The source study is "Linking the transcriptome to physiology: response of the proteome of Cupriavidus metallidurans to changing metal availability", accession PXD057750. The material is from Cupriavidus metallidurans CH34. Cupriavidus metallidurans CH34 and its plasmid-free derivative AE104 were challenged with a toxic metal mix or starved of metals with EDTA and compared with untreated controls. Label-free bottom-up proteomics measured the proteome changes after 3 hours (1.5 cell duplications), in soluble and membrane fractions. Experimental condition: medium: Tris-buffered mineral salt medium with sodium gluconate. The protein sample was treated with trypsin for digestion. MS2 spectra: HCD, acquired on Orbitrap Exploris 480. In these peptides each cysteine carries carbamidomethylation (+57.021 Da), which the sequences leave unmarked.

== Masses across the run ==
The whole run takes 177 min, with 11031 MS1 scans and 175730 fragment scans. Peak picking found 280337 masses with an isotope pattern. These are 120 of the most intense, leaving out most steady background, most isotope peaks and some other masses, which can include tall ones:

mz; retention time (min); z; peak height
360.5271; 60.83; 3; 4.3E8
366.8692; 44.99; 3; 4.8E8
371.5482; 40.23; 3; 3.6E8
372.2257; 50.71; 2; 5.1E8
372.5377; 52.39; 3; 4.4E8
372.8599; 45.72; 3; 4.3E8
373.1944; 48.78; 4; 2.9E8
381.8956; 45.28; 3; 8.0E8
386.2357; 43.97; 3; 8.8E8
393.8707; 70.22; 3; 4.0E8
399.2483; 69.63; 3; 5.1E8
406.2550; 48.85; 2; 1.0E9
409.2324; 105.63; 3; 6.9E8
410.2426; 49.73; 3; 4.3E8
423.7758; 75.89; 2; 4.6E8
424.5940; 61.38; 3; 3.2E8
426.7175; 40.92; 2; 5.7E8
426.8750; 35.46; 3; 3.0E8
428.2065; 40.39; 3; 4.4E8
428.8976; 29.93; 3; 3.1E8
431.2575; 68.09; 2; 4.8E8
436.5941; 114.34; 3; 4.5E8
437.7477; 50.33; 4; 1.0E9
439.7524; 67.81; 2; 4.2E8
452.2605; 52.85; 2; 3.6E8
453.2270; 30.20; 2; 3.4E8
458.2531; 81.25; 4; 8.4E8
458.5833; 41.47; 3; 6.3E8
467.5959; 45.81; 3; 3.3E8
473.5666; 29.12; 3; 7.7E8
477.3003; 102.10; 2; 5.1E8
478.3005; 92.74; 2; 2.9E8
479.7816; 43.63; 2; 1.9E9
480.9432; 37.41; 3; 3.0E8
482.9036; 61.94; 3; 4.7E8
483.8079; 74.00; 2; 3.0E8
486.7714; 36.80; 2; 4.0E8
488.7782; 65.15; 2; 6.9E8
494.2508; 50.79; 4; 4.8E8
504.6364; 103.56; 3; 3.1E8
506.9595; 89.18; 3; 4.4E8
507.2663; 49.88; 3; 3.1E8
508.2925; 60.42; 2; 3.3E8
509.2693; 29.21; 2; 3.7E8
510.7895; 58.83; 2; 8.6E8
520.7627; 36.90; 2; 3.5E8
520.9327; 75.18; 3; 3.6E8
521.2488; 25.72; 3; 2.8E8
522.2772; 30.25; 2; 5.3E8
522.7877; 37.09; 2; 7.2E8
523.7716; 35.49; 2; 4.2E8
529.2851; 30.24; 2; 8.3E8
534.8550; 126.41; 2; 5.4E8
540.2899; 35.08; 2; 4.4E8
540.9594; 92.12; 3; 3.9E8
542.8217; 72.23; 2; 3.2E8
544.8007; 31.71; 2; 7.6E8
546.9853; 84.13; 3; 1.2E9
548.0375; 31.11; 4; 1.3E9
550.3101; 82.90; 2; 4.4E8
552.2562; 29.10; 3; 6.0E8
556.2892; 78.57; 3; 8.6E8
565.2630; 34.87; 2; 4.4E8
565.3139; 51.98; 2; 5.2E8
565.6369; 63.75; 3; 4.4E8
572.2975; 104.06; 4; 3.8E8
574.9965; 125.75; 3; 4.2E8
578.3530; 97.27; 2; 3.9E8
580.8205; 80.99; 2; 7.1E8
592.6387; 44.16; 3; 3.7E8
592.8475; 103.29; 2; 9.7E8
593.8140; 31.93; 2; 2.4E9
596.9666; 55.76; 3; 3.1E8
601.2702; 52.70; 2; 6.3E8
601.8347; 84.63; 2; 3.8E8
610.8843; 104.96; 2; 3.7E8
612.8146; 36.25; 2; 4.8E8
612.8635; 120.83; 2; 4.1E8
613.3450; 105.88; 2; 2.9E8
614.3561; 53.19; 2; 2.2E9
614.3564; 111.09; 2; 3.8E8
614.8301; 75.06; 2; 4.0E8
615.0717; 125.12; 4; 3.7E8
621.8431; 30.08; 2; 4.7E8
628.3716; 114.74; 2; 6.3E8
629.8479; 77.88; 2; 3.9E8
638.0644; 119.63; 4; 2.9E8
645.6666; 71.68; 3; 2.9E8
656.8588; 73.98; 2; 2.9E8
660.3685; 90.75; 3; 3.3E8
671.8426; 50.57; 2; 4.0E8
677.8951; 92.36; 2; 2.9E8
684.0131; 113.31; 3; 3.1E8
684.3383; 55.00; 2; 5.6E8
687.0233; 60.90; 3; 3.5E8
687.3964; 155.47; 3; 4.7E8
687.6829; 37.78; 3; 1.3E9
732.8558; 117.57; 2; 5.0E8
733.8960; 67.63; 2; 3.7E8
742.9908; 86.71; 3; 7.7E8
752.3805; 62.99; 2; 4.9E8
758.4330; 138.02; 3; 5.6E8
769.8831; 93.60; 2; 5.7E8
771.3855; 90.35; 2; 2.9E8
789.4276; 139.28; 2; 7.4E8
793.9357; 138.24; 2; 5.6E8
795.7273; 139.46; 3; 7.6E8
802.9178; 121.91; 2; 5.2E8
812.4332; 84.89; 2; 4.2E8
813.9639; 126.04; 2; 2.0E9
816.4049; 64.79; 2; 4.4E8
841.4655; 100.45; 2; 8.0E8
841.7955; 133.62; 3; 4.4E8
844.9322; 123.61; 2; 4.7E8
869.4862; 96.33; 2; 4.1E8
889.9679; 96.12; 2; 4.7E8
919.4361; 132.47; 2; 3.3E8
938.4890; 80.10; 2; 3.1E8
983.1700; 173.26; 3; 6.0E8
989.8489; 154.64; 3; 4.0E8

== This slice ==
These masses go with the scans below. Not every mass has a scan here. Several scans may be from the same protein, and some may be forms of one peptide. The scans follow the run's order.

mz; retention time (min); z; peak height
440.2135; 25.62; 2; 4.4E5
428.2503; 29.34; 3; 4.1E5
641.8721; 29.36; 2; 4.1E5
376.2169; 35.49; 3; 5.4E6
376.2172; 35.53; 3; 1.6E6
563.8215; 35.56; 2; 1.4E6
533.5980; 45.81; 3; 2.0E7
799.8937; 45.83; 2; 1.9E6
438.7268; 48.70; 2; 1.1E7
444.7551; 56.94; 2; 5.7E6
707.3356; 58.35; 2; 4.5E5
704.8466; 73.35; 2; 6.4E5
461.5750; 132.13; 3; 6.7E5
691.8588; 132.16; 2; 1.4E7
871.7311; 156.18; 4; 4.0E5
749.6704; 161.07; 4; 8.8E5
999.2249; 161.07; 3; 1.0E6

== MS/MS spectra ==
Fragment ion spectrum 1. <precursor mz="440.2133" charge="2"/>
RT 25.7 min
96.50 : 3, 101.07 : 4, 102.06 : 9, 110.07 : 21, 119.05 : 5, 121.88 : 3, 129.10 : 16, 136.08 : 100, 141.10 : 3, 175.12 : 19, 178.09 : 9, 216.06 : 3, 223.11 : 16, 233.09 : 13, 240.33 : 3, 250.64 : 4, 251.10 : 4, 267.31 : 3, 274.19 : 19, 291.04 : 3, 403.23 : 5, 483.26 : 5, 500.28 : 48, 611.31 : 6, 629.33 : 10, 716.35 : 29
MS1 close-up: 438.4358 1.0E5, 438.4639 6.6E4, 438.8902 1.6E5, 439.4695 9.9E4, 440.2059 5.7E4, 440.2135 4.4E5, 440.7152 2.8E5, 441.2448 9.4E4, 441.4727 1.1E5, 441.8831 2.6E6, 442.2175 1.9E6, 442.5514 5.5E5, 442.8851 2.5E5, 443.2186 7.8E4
Peaks accounted for:
* 175.12 = y_1
* 274.19 = y_2
* 403.23 = y_3
* 500.28 = y_4
* 250.64 = y_4²⁺
* 629.33 = y_5
* 716.35 = y_6
* 251.10 = b_2
* 483.26 = y_4-NH3
* 611.31 = y_5-H2O
* 233.09 = b_2-H2O
* 223.11 = a_2
* 102.06 = imm. E
* 136.08 = imm. Y
Top candidate: YSEPEVR 99%

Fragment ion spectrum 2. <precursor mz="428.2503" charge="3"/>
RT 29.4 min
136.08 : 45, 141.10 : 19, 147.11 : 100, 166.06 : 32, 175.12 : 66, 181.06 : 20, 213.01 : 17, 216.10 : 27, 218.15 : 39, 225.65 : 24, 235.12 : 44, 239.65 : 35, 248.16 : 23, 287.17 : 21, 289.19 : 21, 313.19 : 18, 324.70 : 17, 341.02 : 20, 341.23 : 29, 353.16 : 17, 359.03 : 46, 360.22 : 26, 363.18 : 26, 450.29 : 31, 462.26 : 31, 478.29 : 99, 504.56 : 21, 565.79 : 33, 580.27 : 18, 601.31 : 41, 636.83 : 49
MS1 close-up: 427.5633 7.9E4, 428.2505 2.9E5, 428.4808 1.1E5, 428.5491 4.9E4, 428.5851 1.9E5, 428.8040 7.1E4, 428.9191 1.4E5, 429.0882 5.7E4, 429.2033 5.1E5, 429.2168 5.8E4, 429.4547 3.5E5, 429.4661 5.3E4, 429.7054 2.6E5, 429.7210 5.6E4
Peaks accounted for:
* 147.11 = y_1
* 218.15 = y_2
* 289.19 = y_3
* 360.22 = y_4
* 341.23 = b_3
* 478.29 = b_4
* 239.65 = b_4²⁺
* 324.70 = b_6²⁺
* 462.26 = b_8²⁺
* 450.29 = a_4
Top candidate: RIAHVAFQAAAK 99%

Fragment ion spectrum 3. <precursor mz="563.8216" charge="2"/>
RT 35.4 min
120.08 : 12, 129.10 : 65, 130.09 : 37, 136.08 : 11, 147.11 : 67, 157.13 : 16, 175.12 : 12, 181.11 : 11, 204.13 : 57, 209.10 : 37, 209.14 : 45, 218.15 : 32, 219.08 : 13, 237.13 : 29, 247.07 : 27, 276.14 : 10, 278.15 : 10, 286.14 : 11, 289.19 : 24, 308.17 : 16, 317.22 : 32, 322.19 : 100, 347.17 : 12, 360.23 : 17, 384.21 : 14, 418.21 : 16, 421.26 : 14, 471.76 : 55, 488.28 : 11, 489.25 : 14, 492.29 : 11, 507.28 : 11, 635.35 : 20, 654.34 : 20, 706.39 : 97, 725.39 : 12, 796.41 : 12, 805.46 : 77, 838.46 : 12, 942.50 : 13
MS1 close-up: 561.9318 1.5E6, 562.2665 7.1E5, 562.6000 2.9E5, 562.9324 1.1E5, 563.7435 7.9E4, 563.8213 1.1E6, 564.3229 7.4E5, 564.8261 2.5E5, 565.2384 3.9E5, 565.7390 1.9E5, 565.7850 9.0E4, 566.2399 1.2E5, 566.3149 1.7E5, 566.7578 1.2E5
Relative to scan 2, the neutral mass is about 156.10 Da lighter. Shared peaks include scan 2's y_1, y_2, y_3 and y_4. Shifted by that mass, divided by the ion's charge: scan 2's b_4 to 322.19 (b_3 here), b_8²⁺ to 384.21 (b_7²⁺ here).
Peaks accounted for:
* 147.11 = y_1
* 218.15 = y_2
* 289.19 = y_3
* 360.23 = y_4
* 488.28 = y_5
* 635.35 = y_6
* 706.39 = y_7
* 805.46 = y_8
* 471.76 = y_9²⁺
* 507.28 = y_10²⁺
* 322.19 = b_3
* 421.26 = b_4
* 492.29 = b_5
* 384.21 = b_7²⁺
* 838.46 = b_8
* 129.10 = y_1-H2O
* 130.09 = y_1-NH3
* 157.13 = a_2
* 181.11 = internal AH-CO
* 209.10 = internal AH
* 209.14 = internal HV-CO
* 237.13 = internal HV
* 276.14 = internal FQ
* 308.17 = internal AHV
* 347.17 = internal AFQ
* 418.21 = internal AFQA
* 120.08 = imm. F
Top candidate: IAHVAFQAAAK 99%

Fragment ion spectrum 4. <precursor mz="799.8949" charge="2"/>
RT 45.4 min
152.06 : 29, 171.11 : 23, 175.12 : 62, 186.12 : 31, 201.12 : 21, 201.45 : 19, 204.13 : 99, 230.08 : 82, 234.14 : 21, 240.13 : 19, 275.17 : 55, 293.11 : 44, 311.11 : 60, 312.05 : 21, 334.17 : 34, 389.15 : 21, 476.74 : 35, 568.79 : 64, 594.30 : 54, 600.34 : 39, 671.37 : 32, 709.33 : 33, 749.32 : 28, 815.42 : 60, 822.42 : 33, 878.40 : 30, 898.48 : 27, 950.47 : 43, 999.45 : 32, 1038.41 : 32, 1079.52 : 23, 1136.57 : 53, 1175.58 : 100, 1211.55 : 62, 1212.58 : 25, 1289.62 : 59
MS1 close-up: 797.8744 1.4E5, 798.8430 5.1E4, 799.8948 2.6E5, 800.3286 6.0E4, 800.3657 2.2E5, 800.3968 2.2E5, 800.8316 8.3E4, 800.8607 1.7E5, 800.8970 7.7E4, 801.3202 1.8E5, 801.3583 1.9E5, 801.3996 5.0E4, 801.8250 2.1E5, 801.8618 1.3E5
Peaks accounted for:
* 204.13 = y_2
* 275.17 = y_3
* 600.34 = y_6
* 671.37 = y_7
* 815.42 = y_9
* 476.74 = y_10²⁺
* 1136.57 = y_12
* 568.79 = y_12²⁺
* 171.11 = b_2
* 334.17 = b_3
* 999.45 = b_10
* 1211.55 = b_12
* 186.12 = y_2-H2O
Top candidate: GLYEPSHGSAPDIAGK 99%
Probably co-isolated: YM(ox)NPQQLDQYQR, 2+, precursor 800.36. Ions: y_1 175.12, b_2 311.11, y_4 594.30, y_5 709.33, y_7 950.47, y_9 1175.58, y_10 1289.62

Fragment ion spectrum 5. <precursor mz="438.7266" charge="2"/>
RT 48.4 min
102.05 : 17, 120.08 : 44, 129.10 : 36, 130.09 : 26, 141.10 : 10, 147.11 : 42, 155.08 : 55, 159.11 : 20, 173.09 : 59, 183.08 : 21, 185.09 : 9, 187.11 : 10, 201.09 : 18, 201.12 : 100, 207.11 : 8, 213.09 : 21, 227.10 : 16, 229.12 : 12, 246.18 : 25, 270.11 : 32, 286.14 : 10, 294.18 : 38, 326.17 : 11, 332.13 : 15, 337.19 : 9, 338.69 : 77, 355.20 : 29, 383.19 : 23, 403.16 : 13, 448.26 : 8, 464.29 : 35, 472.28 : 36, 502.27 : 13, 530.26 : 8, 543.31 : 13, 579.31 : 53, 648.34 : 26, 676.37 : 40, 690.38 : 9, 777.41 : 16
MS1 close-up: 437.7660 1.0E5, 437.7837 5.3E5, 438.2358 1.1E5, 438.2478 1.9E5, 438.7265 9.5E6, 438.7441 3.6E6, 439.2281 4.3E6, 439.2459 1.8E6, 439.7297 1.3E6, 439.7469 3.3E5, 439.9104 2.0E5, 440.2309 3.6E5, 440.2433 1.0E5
Peaks accounted for:
* 147.11 = y_1
* 294.18 = y_2
* 464.29 = y_4
* 579.31 = y_5
* 676.37 = y_6
* 338.69 = y_6²⁺
* 201.09 = b_2
* 129.10 = y_1-H2O
* 130.09 = y_1-NH3
* 183.08 = b_2-H2O
* 102.05 = a_1
* 173.09 = a_2
* 185.09 = internal PD-CO
* 213.09 = internal PD
* 270.11 = internal PDG
* 286.14 = internal DGL
* 383.19 = internal PDGL
* 530.26 = internal PDGLF
* 120.08 = imm. F
Top candidate: EAPDGLFK 99%
Probably co-isolated: VSFAPEVK, 2+, precursor 438.74. Ions: b_2 187.11, y_2 246.18, y_4 472.28, b_5 502.27, y_5 543.31, y_6 690.38, y_7 777.41

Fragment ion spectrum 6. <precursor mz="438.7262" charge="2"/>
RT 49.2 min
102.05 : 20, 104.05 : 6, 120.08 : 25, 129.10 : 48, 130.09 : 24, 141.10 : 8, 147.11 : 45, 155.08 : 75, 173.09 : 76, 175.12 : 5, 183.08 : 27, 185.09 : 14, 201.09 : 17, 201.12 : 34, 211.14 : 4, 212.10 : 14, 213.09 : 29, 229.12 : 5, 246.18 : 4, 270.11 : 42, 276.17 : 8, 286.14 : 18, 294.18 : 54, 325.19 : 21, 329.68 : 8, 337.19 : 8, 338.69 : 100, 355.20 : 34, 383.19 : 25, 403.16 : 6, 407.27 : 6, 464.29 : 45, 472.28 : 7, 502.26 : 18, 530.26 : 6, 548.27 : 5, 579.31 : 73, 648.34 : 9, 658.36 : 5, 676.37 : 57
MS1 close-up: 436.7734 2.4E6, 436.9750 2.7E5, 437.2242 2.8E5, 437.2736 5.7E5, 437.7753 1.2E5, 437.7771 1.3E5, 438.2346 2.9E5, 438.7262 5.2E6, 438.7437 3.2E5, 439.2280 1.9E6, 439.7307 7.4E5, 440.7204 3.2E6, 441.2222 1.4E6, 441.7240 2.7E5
The same precursor as scan 5. Shared peaks include that scan's b_2, y_1, y_2, y_4, y_5, y_6 and y_6²⁺.
Peaks accounted for:
* 147.11 = y_1
* 294.18 = y_2
* 407.27 = y_3
* 464.29 = y_4
* 579.31 = y_5
* 676.37 = y_6
* 338.69 = y_6²⁺
* 201.09 = b_2
* 129.10 = y_1-H2O
* 130.09 = y_1-NH3
* 276.17 = y_2-H2O
* 658.36 = y_6-H2O
* 329.68 = y_6-H2O²⁺
* 183.08 = b_2-H2O
* 102.05 = a_1
* 173.09 = a_2
* 185.09 = internal PD-CO
* 213.09 = internal PD
* 270.11 = internal PDG
* 286.14 = internal DGL
* 383.19 = internal PDGL
* 530.26 = internal PDGLF
* 120.08 = imm. F
Top candidate: EAPDGLFK 99%

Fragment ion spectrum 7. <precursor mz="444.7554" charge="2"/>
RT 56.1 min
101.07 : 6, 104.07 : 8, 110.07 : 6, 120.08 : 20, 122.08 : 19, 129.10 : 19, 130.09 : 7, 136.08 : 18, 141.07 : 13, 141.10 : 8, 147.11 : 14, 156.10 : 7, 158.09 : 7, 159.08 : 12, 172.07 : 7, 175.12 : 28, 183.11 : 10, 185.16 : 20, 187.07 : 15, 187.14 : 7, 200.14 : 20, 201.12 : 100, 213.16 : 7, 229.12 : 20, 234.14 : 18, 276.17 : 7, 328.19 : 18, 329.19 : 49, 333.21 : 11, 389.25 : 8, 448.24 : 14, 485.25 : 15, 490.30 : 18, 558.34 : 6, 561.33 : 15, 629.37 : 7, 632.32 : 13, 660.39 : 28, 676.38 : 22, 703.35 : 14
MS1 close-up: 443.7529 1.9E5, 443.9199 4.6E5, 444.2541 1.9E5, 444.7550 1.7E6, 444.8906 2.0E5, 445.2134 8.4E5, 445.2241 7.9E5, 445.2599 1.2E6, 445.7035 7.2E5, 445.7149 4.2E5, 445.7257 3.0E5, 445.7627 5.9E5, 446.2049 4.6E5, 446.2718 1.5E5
Peaks accounted for:
* 147.11 = y_1
* 234.14 = y_2
* 333.21 = y_3
* 448.24 = y_4
* 561.33 = y_5
* 660.39 = y_6
* 229.12 = b_2
* 328.19 = b_3
* 129.10 = y_1-H2O
* 130.09 = y_1-NH3
* 201.12 = a_2
Top candidate: DIVIDVSK 99%

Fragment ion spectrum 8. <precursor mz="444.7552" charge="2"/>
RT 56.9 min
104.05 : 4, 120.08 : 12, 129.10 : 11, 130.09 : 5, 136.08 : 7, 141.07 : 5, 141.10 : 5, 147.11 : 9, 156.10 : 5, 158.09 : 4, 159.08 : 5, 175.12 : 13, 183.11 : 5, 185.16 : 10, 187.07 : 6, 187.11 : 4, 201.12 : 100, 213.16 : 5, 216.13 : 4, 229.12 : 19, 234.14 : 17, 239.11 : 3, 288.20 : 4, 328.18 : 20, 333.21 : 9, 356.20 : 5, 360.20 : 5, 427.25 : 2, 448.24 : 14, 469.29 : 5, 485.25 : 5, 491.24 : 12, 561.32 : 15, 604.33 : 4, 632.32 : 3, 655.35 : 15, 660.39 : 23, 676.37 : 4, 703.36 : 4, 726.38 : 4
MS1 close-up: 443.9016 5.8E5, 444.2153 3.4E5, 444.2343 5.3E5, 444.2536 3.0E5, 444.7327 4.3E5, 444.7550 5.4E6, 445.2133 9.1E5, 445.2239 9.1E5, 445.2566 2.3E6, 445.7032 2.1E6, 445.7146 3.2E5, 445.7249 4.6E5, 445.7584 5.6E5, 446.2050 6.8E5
The same precursor as scan 7. Shared peaks include scan 7's b_2, b_3, y_1, y_2, y_3, y_4, y_5 and y_6.
Peaks accounted for:
* 147.11 = y_1
* 234.14 = y_2
* 333.21 = y_3
* 448.24 = y_4
* 561.32 = y_5
* 660.39 = y_6
* 229.12 = b_2
* 328.18 = b_3
* 129.10 = y_1-H2O
* 130.09 = y_1-NH3
* 216.13 = y_2-H2O
* 201.12 = a_2
* 185.16 = internal IV-CO
* 187.11 = internal VS
* 213.16 = internal IV
* 427.25 = internal VIDV
Top candidate: DIVIDVSK 99%
Probably co-isolated: RQALADALMNAR, 3+, precursor 443.91. Ions: y_1 175.12, b_3 356.20, y_3 360.20, b_4 469.29, y_4 491.24, y_5 604.33, b_6 655.35, b_7 726.38

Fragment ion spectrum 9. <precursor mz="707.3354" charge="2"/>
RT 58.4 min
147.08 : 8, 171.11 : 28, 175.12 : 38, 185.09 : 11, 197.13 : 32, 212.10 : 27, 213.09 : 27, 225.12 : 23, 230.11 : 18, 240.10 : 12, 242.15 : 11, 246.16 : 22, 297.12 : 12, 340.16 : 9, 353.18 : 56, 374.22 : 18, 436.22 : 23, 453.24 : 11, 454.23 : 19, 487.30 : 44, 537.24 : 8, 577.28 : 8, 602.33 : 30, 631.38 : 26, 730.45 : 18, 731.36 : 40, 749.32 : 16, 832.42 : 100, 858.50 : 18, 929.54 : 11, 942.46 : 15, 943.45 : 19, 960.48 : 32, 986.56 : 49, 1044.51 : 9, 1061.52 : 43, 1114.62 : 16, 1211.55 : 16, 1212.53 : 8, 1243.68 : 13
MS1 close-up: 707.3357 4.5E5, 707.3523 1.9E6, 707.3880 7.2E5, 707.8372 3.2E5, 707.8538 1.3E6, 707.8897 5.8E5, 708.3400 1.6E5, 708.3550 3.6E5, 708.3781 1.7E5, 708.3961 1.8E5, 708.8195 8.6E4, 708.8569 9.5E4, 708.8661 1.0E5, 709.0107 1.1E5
Peaks accounted for: no ion series assigned
Top candidate: not identified

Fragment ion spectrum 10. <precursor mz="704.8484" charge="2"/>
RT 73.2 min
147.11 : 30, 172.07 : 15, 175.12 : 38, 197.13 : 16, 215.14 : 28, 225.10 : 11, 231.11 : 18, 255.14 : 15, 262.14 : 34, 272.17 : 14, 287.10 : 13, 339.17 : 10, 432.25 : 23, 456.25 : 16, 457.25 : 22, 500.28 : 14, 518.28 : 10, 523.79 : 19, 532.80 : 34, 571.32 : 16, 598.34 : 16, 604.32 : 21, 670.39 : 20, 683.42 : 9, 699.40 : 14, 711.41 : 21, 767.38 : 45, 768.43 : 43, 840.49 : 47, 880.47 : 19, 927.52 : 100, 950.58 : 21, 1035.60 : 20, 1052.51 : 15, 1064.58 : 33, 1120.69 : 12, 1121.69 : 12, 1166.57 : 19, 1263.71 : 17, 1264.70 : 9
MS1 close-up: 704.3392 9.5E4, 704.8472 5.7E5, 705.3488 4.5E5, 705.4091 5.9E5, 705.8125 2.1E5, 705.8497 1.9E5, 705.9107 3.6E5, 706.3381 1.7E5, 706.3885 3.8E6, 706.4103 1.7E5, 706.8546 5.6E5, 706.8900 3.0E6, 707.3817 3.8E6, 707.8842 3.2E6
Peaks accounted for:
* 175.12 = y_1
* 272.17 = y_2
* 457.25 = y_4
* 604.32 = y_5
* 767.38 = y_6
* 880.47 = y_7
* 1052.51 = y_9
* 1166.57 = y_10
* 255.14 = y_2-NH3
* 339.17 = b_3-H2O
* 215.14 = a_2
* 287.10 = internal NGD
Top candidate: ELNGDIYFGQPR 99%

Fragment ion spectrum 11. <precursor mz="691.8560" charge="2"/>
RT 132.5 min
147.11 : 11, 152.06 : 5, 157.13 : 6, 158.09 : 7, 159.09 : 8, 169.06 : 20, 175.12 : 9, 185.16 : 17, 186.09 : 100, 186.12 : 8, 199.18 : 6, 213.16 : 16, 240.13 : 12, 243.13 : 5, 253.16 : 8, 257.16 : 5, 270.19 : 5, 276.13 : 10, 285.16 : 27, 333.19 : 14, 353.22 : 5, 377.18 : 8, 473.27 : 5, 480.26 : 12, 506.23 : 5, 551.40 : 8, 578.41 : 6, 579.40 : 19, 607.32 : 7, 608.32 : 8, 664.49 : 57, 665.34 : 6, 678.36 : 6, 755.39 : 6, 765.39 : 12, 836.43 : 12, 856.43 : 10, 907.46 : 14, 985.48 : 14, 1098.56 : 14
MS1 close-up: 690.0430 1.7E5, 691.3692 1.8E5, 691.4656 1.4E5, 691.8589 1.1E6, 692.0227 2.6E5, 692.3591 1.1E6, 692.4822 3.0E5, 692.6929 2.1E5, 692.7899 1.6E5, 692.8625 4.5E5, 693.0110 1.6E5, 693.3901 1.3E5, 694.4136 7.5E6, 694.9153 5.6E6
Peaks accounted for:
* 147.11 = y_1
* 333.19 = y_2
* 480.26 = y_3
* 608.32 = y_4
* 755.39 = y_5
* 856.43 = y_6
* 985.48 = y_7
* 1098.56 = y_8
* 186.09 = b_2
* 285.16 = b_3
* 169.06 = b_2-NH3
* 158.09 = a_2
* 257.16 = a_3
* 185.16 = internal VL-CO
* 213.16 = internal VL
* 243.13 = internal LE
* 276.13 = internal FQ
* 377.18 = internal TFQ
* 506.23 = internal ETFQ
* 159.09 = imm. W
Top candidate: ANVLETFQFWK 99%

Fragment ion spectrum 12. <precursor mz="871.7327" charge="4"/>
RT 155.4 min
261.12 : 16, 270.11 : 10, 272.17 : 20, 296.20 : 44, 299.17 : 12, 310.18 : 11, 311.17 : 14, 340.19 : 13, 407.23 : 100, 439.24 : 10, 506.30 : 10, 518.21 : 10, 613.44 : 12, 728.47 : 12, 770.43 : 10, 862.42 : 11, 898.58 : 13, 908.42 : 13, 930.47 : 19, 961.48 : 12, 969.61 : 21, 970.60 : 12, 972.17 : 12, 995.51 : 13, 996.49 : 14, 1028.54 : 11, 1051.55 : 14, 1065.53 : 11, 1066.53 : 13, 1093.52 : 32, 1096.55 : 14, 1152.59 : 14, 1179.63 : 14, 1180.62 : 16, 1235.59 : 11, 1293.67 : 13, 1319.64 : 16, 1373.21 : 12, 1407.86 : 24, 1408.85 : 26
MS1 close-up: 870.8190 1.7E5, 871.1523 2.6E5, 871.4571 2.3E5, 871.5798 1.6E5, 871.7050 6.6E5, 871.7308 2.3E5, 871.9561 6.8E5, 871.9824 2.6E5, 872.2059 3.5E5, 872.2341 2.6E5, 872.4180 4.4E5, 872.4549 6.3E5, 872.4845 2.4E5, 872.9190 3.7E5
Peaks accounted for:
* 613.44 = y_5
* 728.47 = y_6
* 898.58 = y_8
* 969.61 = y_9
* 1407.86 = y_13
* 770.43 = b_7
* 930.47 = b_8
* 1093.52 = b_9
* 1319.64 = b_11
* 1293.67 = b_24²⁺
* 995.51 = b_28³⁺
* 1065.53 = a_9
* 340.19 = internal PEL
* 1066.53 = a_9 13C
* 1408.85 = y_13 13C
Top candidate: ANFRPAICYPELTGASSLKPELVAGLDILIVR 90%

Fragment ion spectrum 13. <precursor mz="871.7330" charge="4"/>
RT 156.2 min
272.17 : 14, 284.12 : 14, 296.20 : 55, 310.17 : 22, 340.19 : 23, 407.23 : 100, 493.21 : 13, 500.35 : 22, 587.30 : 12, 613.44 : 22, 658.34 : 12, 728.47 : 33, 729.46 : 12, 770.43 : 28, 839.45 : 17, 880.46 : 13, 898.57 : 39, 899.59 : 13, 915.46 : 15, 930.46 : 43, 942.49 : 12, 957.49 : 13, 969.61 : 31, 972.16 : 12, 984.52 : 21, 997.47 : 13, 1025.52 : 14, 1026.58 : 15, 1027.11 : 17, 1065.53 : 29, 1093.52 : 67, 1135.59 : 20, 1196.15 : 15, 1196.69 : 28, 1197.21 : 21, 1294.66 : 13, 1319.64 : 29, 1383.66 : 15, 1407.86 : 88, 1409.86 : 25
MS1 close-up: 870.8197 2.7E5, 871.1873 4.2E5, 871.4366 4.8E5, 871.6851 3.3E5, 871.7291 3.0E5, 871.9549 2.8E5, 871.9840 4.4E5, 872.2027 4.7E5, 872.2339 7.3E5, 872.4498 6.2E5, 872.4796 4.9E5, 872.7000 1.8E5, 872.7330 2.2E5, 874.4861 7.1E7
Same precursor as scan 12. The peaks in common include scan 12's b_8, b_9, b_11, y_5, y_6, y_8, y_9 and y_13.
Peaks accounted for:
* 500.35 = y_4
* 613.44 = y_5
* 728.47 = y_6
* 898.57 = y_8
* 969.61 = y_9
* 1407.86 = y_13
* 770.43 = b_7
* 930.46 = b_8
* 1093.52 = b_9
* 1319.64 = b_11
* 1065.53 = a_9
* 340.19 = internal PEL
Top candidate: ANFRPAICYPELTGASSLKPELVAGLDILIVR 90%

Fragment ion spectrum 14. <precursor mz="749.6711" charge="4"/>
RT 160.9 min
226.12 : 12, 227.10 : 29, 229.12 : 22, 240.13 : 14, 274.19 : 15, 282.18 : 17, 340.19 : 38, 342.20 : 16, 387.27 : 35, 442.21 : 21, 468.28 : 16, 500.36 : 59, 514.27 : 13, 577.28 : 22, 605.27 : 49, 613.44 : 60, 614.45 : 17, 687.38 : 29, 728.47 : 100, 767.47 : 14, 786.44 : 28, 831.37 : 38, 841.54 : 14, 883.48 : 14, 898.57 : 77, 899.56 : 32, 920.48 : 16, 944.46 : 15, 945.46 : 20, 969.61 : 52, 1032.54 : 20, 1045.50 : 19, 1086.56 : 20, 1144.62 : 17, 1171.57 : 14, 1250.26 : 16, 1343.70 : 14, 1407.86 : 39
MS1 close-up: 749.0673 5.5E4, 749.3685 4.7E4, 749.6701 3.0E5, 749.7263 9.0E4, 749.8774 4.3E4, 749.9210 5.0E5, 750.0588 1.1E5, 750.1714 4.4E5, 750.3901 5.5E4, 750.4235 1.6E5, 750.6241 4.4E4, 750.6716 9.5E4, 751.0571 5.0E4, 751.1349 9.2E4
Compared with scan 12, the neutral mass is about 488.25 Da lighter. Shared peaks include that scan's y_5, y_6, y_8, y_9 and y_13. Shifted by that mass: scan 12's b_7 to 282.18 (b_3 here), b_8 to 442.21 (b_4 here), b_9 to 605.27 (b_5 here).
Peaks accounted for:
* 274.19 = y_2
* 387.27 = y_3
* 500.36 = y_4
* 613.44 = y_5
* 728.47 = y_6
* 841.54 = y_7
* 898.57 = y_8
* 969.61 = y_9
* 1407.86 = y_13
* 282.18 = b_3
* 442.21 = b_4
* 605.27 = b_5
* 831.37 = b_7
* 944.46 = b_8
* 1045.50 = b_9
* 577.28 = a_5
* 227.10 = internal PE
* 229.12 = internal LD
* 340.19 = internal PEL
* 342.20 = internal ELV
* 468.28 = internal LKPE
Top candidate: PAICYPELTGASSLKPELVAGLDILIVR 99%

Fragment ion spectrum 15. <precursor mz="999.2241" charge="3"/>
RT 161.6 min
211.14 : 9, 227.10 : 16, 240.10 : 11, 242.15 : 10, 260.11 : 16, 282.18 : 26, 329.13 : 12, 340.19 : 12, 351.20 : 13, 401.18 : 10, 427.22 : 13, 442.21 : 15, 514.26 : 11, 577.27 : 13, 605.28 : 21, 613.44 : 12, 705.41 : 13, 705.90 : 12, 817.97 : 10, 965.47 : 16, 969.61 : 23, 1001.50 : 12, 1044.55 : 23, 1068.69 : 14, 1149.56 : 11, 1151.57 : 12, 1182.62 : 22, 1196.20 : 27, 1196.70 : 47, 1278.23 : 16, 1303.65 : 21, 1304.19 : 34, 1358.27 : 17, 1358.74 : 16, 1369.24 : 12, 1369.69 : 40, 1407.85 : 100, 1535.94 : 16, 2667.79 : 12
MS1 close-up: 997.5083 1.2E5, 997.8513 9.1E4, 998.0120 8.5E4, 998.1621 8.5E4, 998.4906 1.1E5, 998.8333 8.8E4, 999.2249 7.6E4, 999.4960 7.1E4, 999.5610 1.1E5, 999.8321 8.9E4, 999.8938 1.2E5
Same neutral mass as scan 14, at another charge. The peaks in common include that scan's b_3, b_4, b_5, y_5, y_9 and y_13.
Peaks accounted for:
* 613.44 = y_5
* 969.61 = y_9
* 1068.69 = y_10
* 1407.85 = y_13
* 1535.94 = y_14
* 1196.20 = y_23²⁺
* 282.18 = b_3
* 442.21 = b_4
* 605.28 = b_5
* 242.15 = internal AGL
* 340.19 = internal PEL
* 1196.70 = y_23²⁺ 13C
Top candidate: PAICYPELTGASSLKPELVAGLDILIVR 90%

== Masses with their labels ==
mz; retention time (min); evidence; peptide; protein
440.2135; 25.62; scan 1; YSEPEVR; leuB
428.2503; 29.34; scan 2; RIAHVAFQAAAK; leuB
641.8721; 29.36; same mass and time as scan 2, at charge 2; RIAHVAFQAAAK; leuB
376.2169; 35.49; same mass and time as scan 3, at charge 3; IAHVAFQAAAK; leuB
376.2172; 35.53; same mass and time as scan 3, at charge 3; IAHVAFQAAAK; leuB
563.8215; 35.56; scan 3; IAHVAFQAAAK; leuB
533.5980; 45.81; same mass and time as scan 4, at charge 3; GLYEPSHGSAPDIAGK; leuB
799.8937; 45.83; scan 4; GLYEPSHGSAPDIAGK; leuB
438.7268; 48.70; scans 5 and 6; EAPDGLFK; leuB
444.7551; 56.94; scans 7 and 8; DIVIDVSK; leuB
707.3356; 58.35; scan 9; no label; -
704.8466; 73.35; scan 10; ELNGDIYFGQPR; leuB
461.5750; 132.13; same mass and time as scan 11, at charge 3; ANVLETFQFWK; leuB
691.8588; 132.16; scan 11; ANVLETFQFWK; leuB
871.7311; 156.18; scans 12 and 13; ANFRPAICYPELTGASSLKPELVAGLDILIVR; leuB
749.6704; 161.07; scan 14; PAICYPELTGASSLKPELVAGLDILIVR; leuB
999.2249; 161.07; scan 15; PAICYPELTGASSLKPELVAGLDILIVR; leuB

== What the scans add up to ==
- Scans 1, 2, 3, 4, 5, 6, 7, 8, 10, 11, 12, 13, 14 and 15: 10 peptides of 3-isopropylmalate dehydrogenase (leuB, Q1LKH7). These scans cover residues 97-140, 144-151, 162-180, 191-209 and 273-288 of its 355 residues.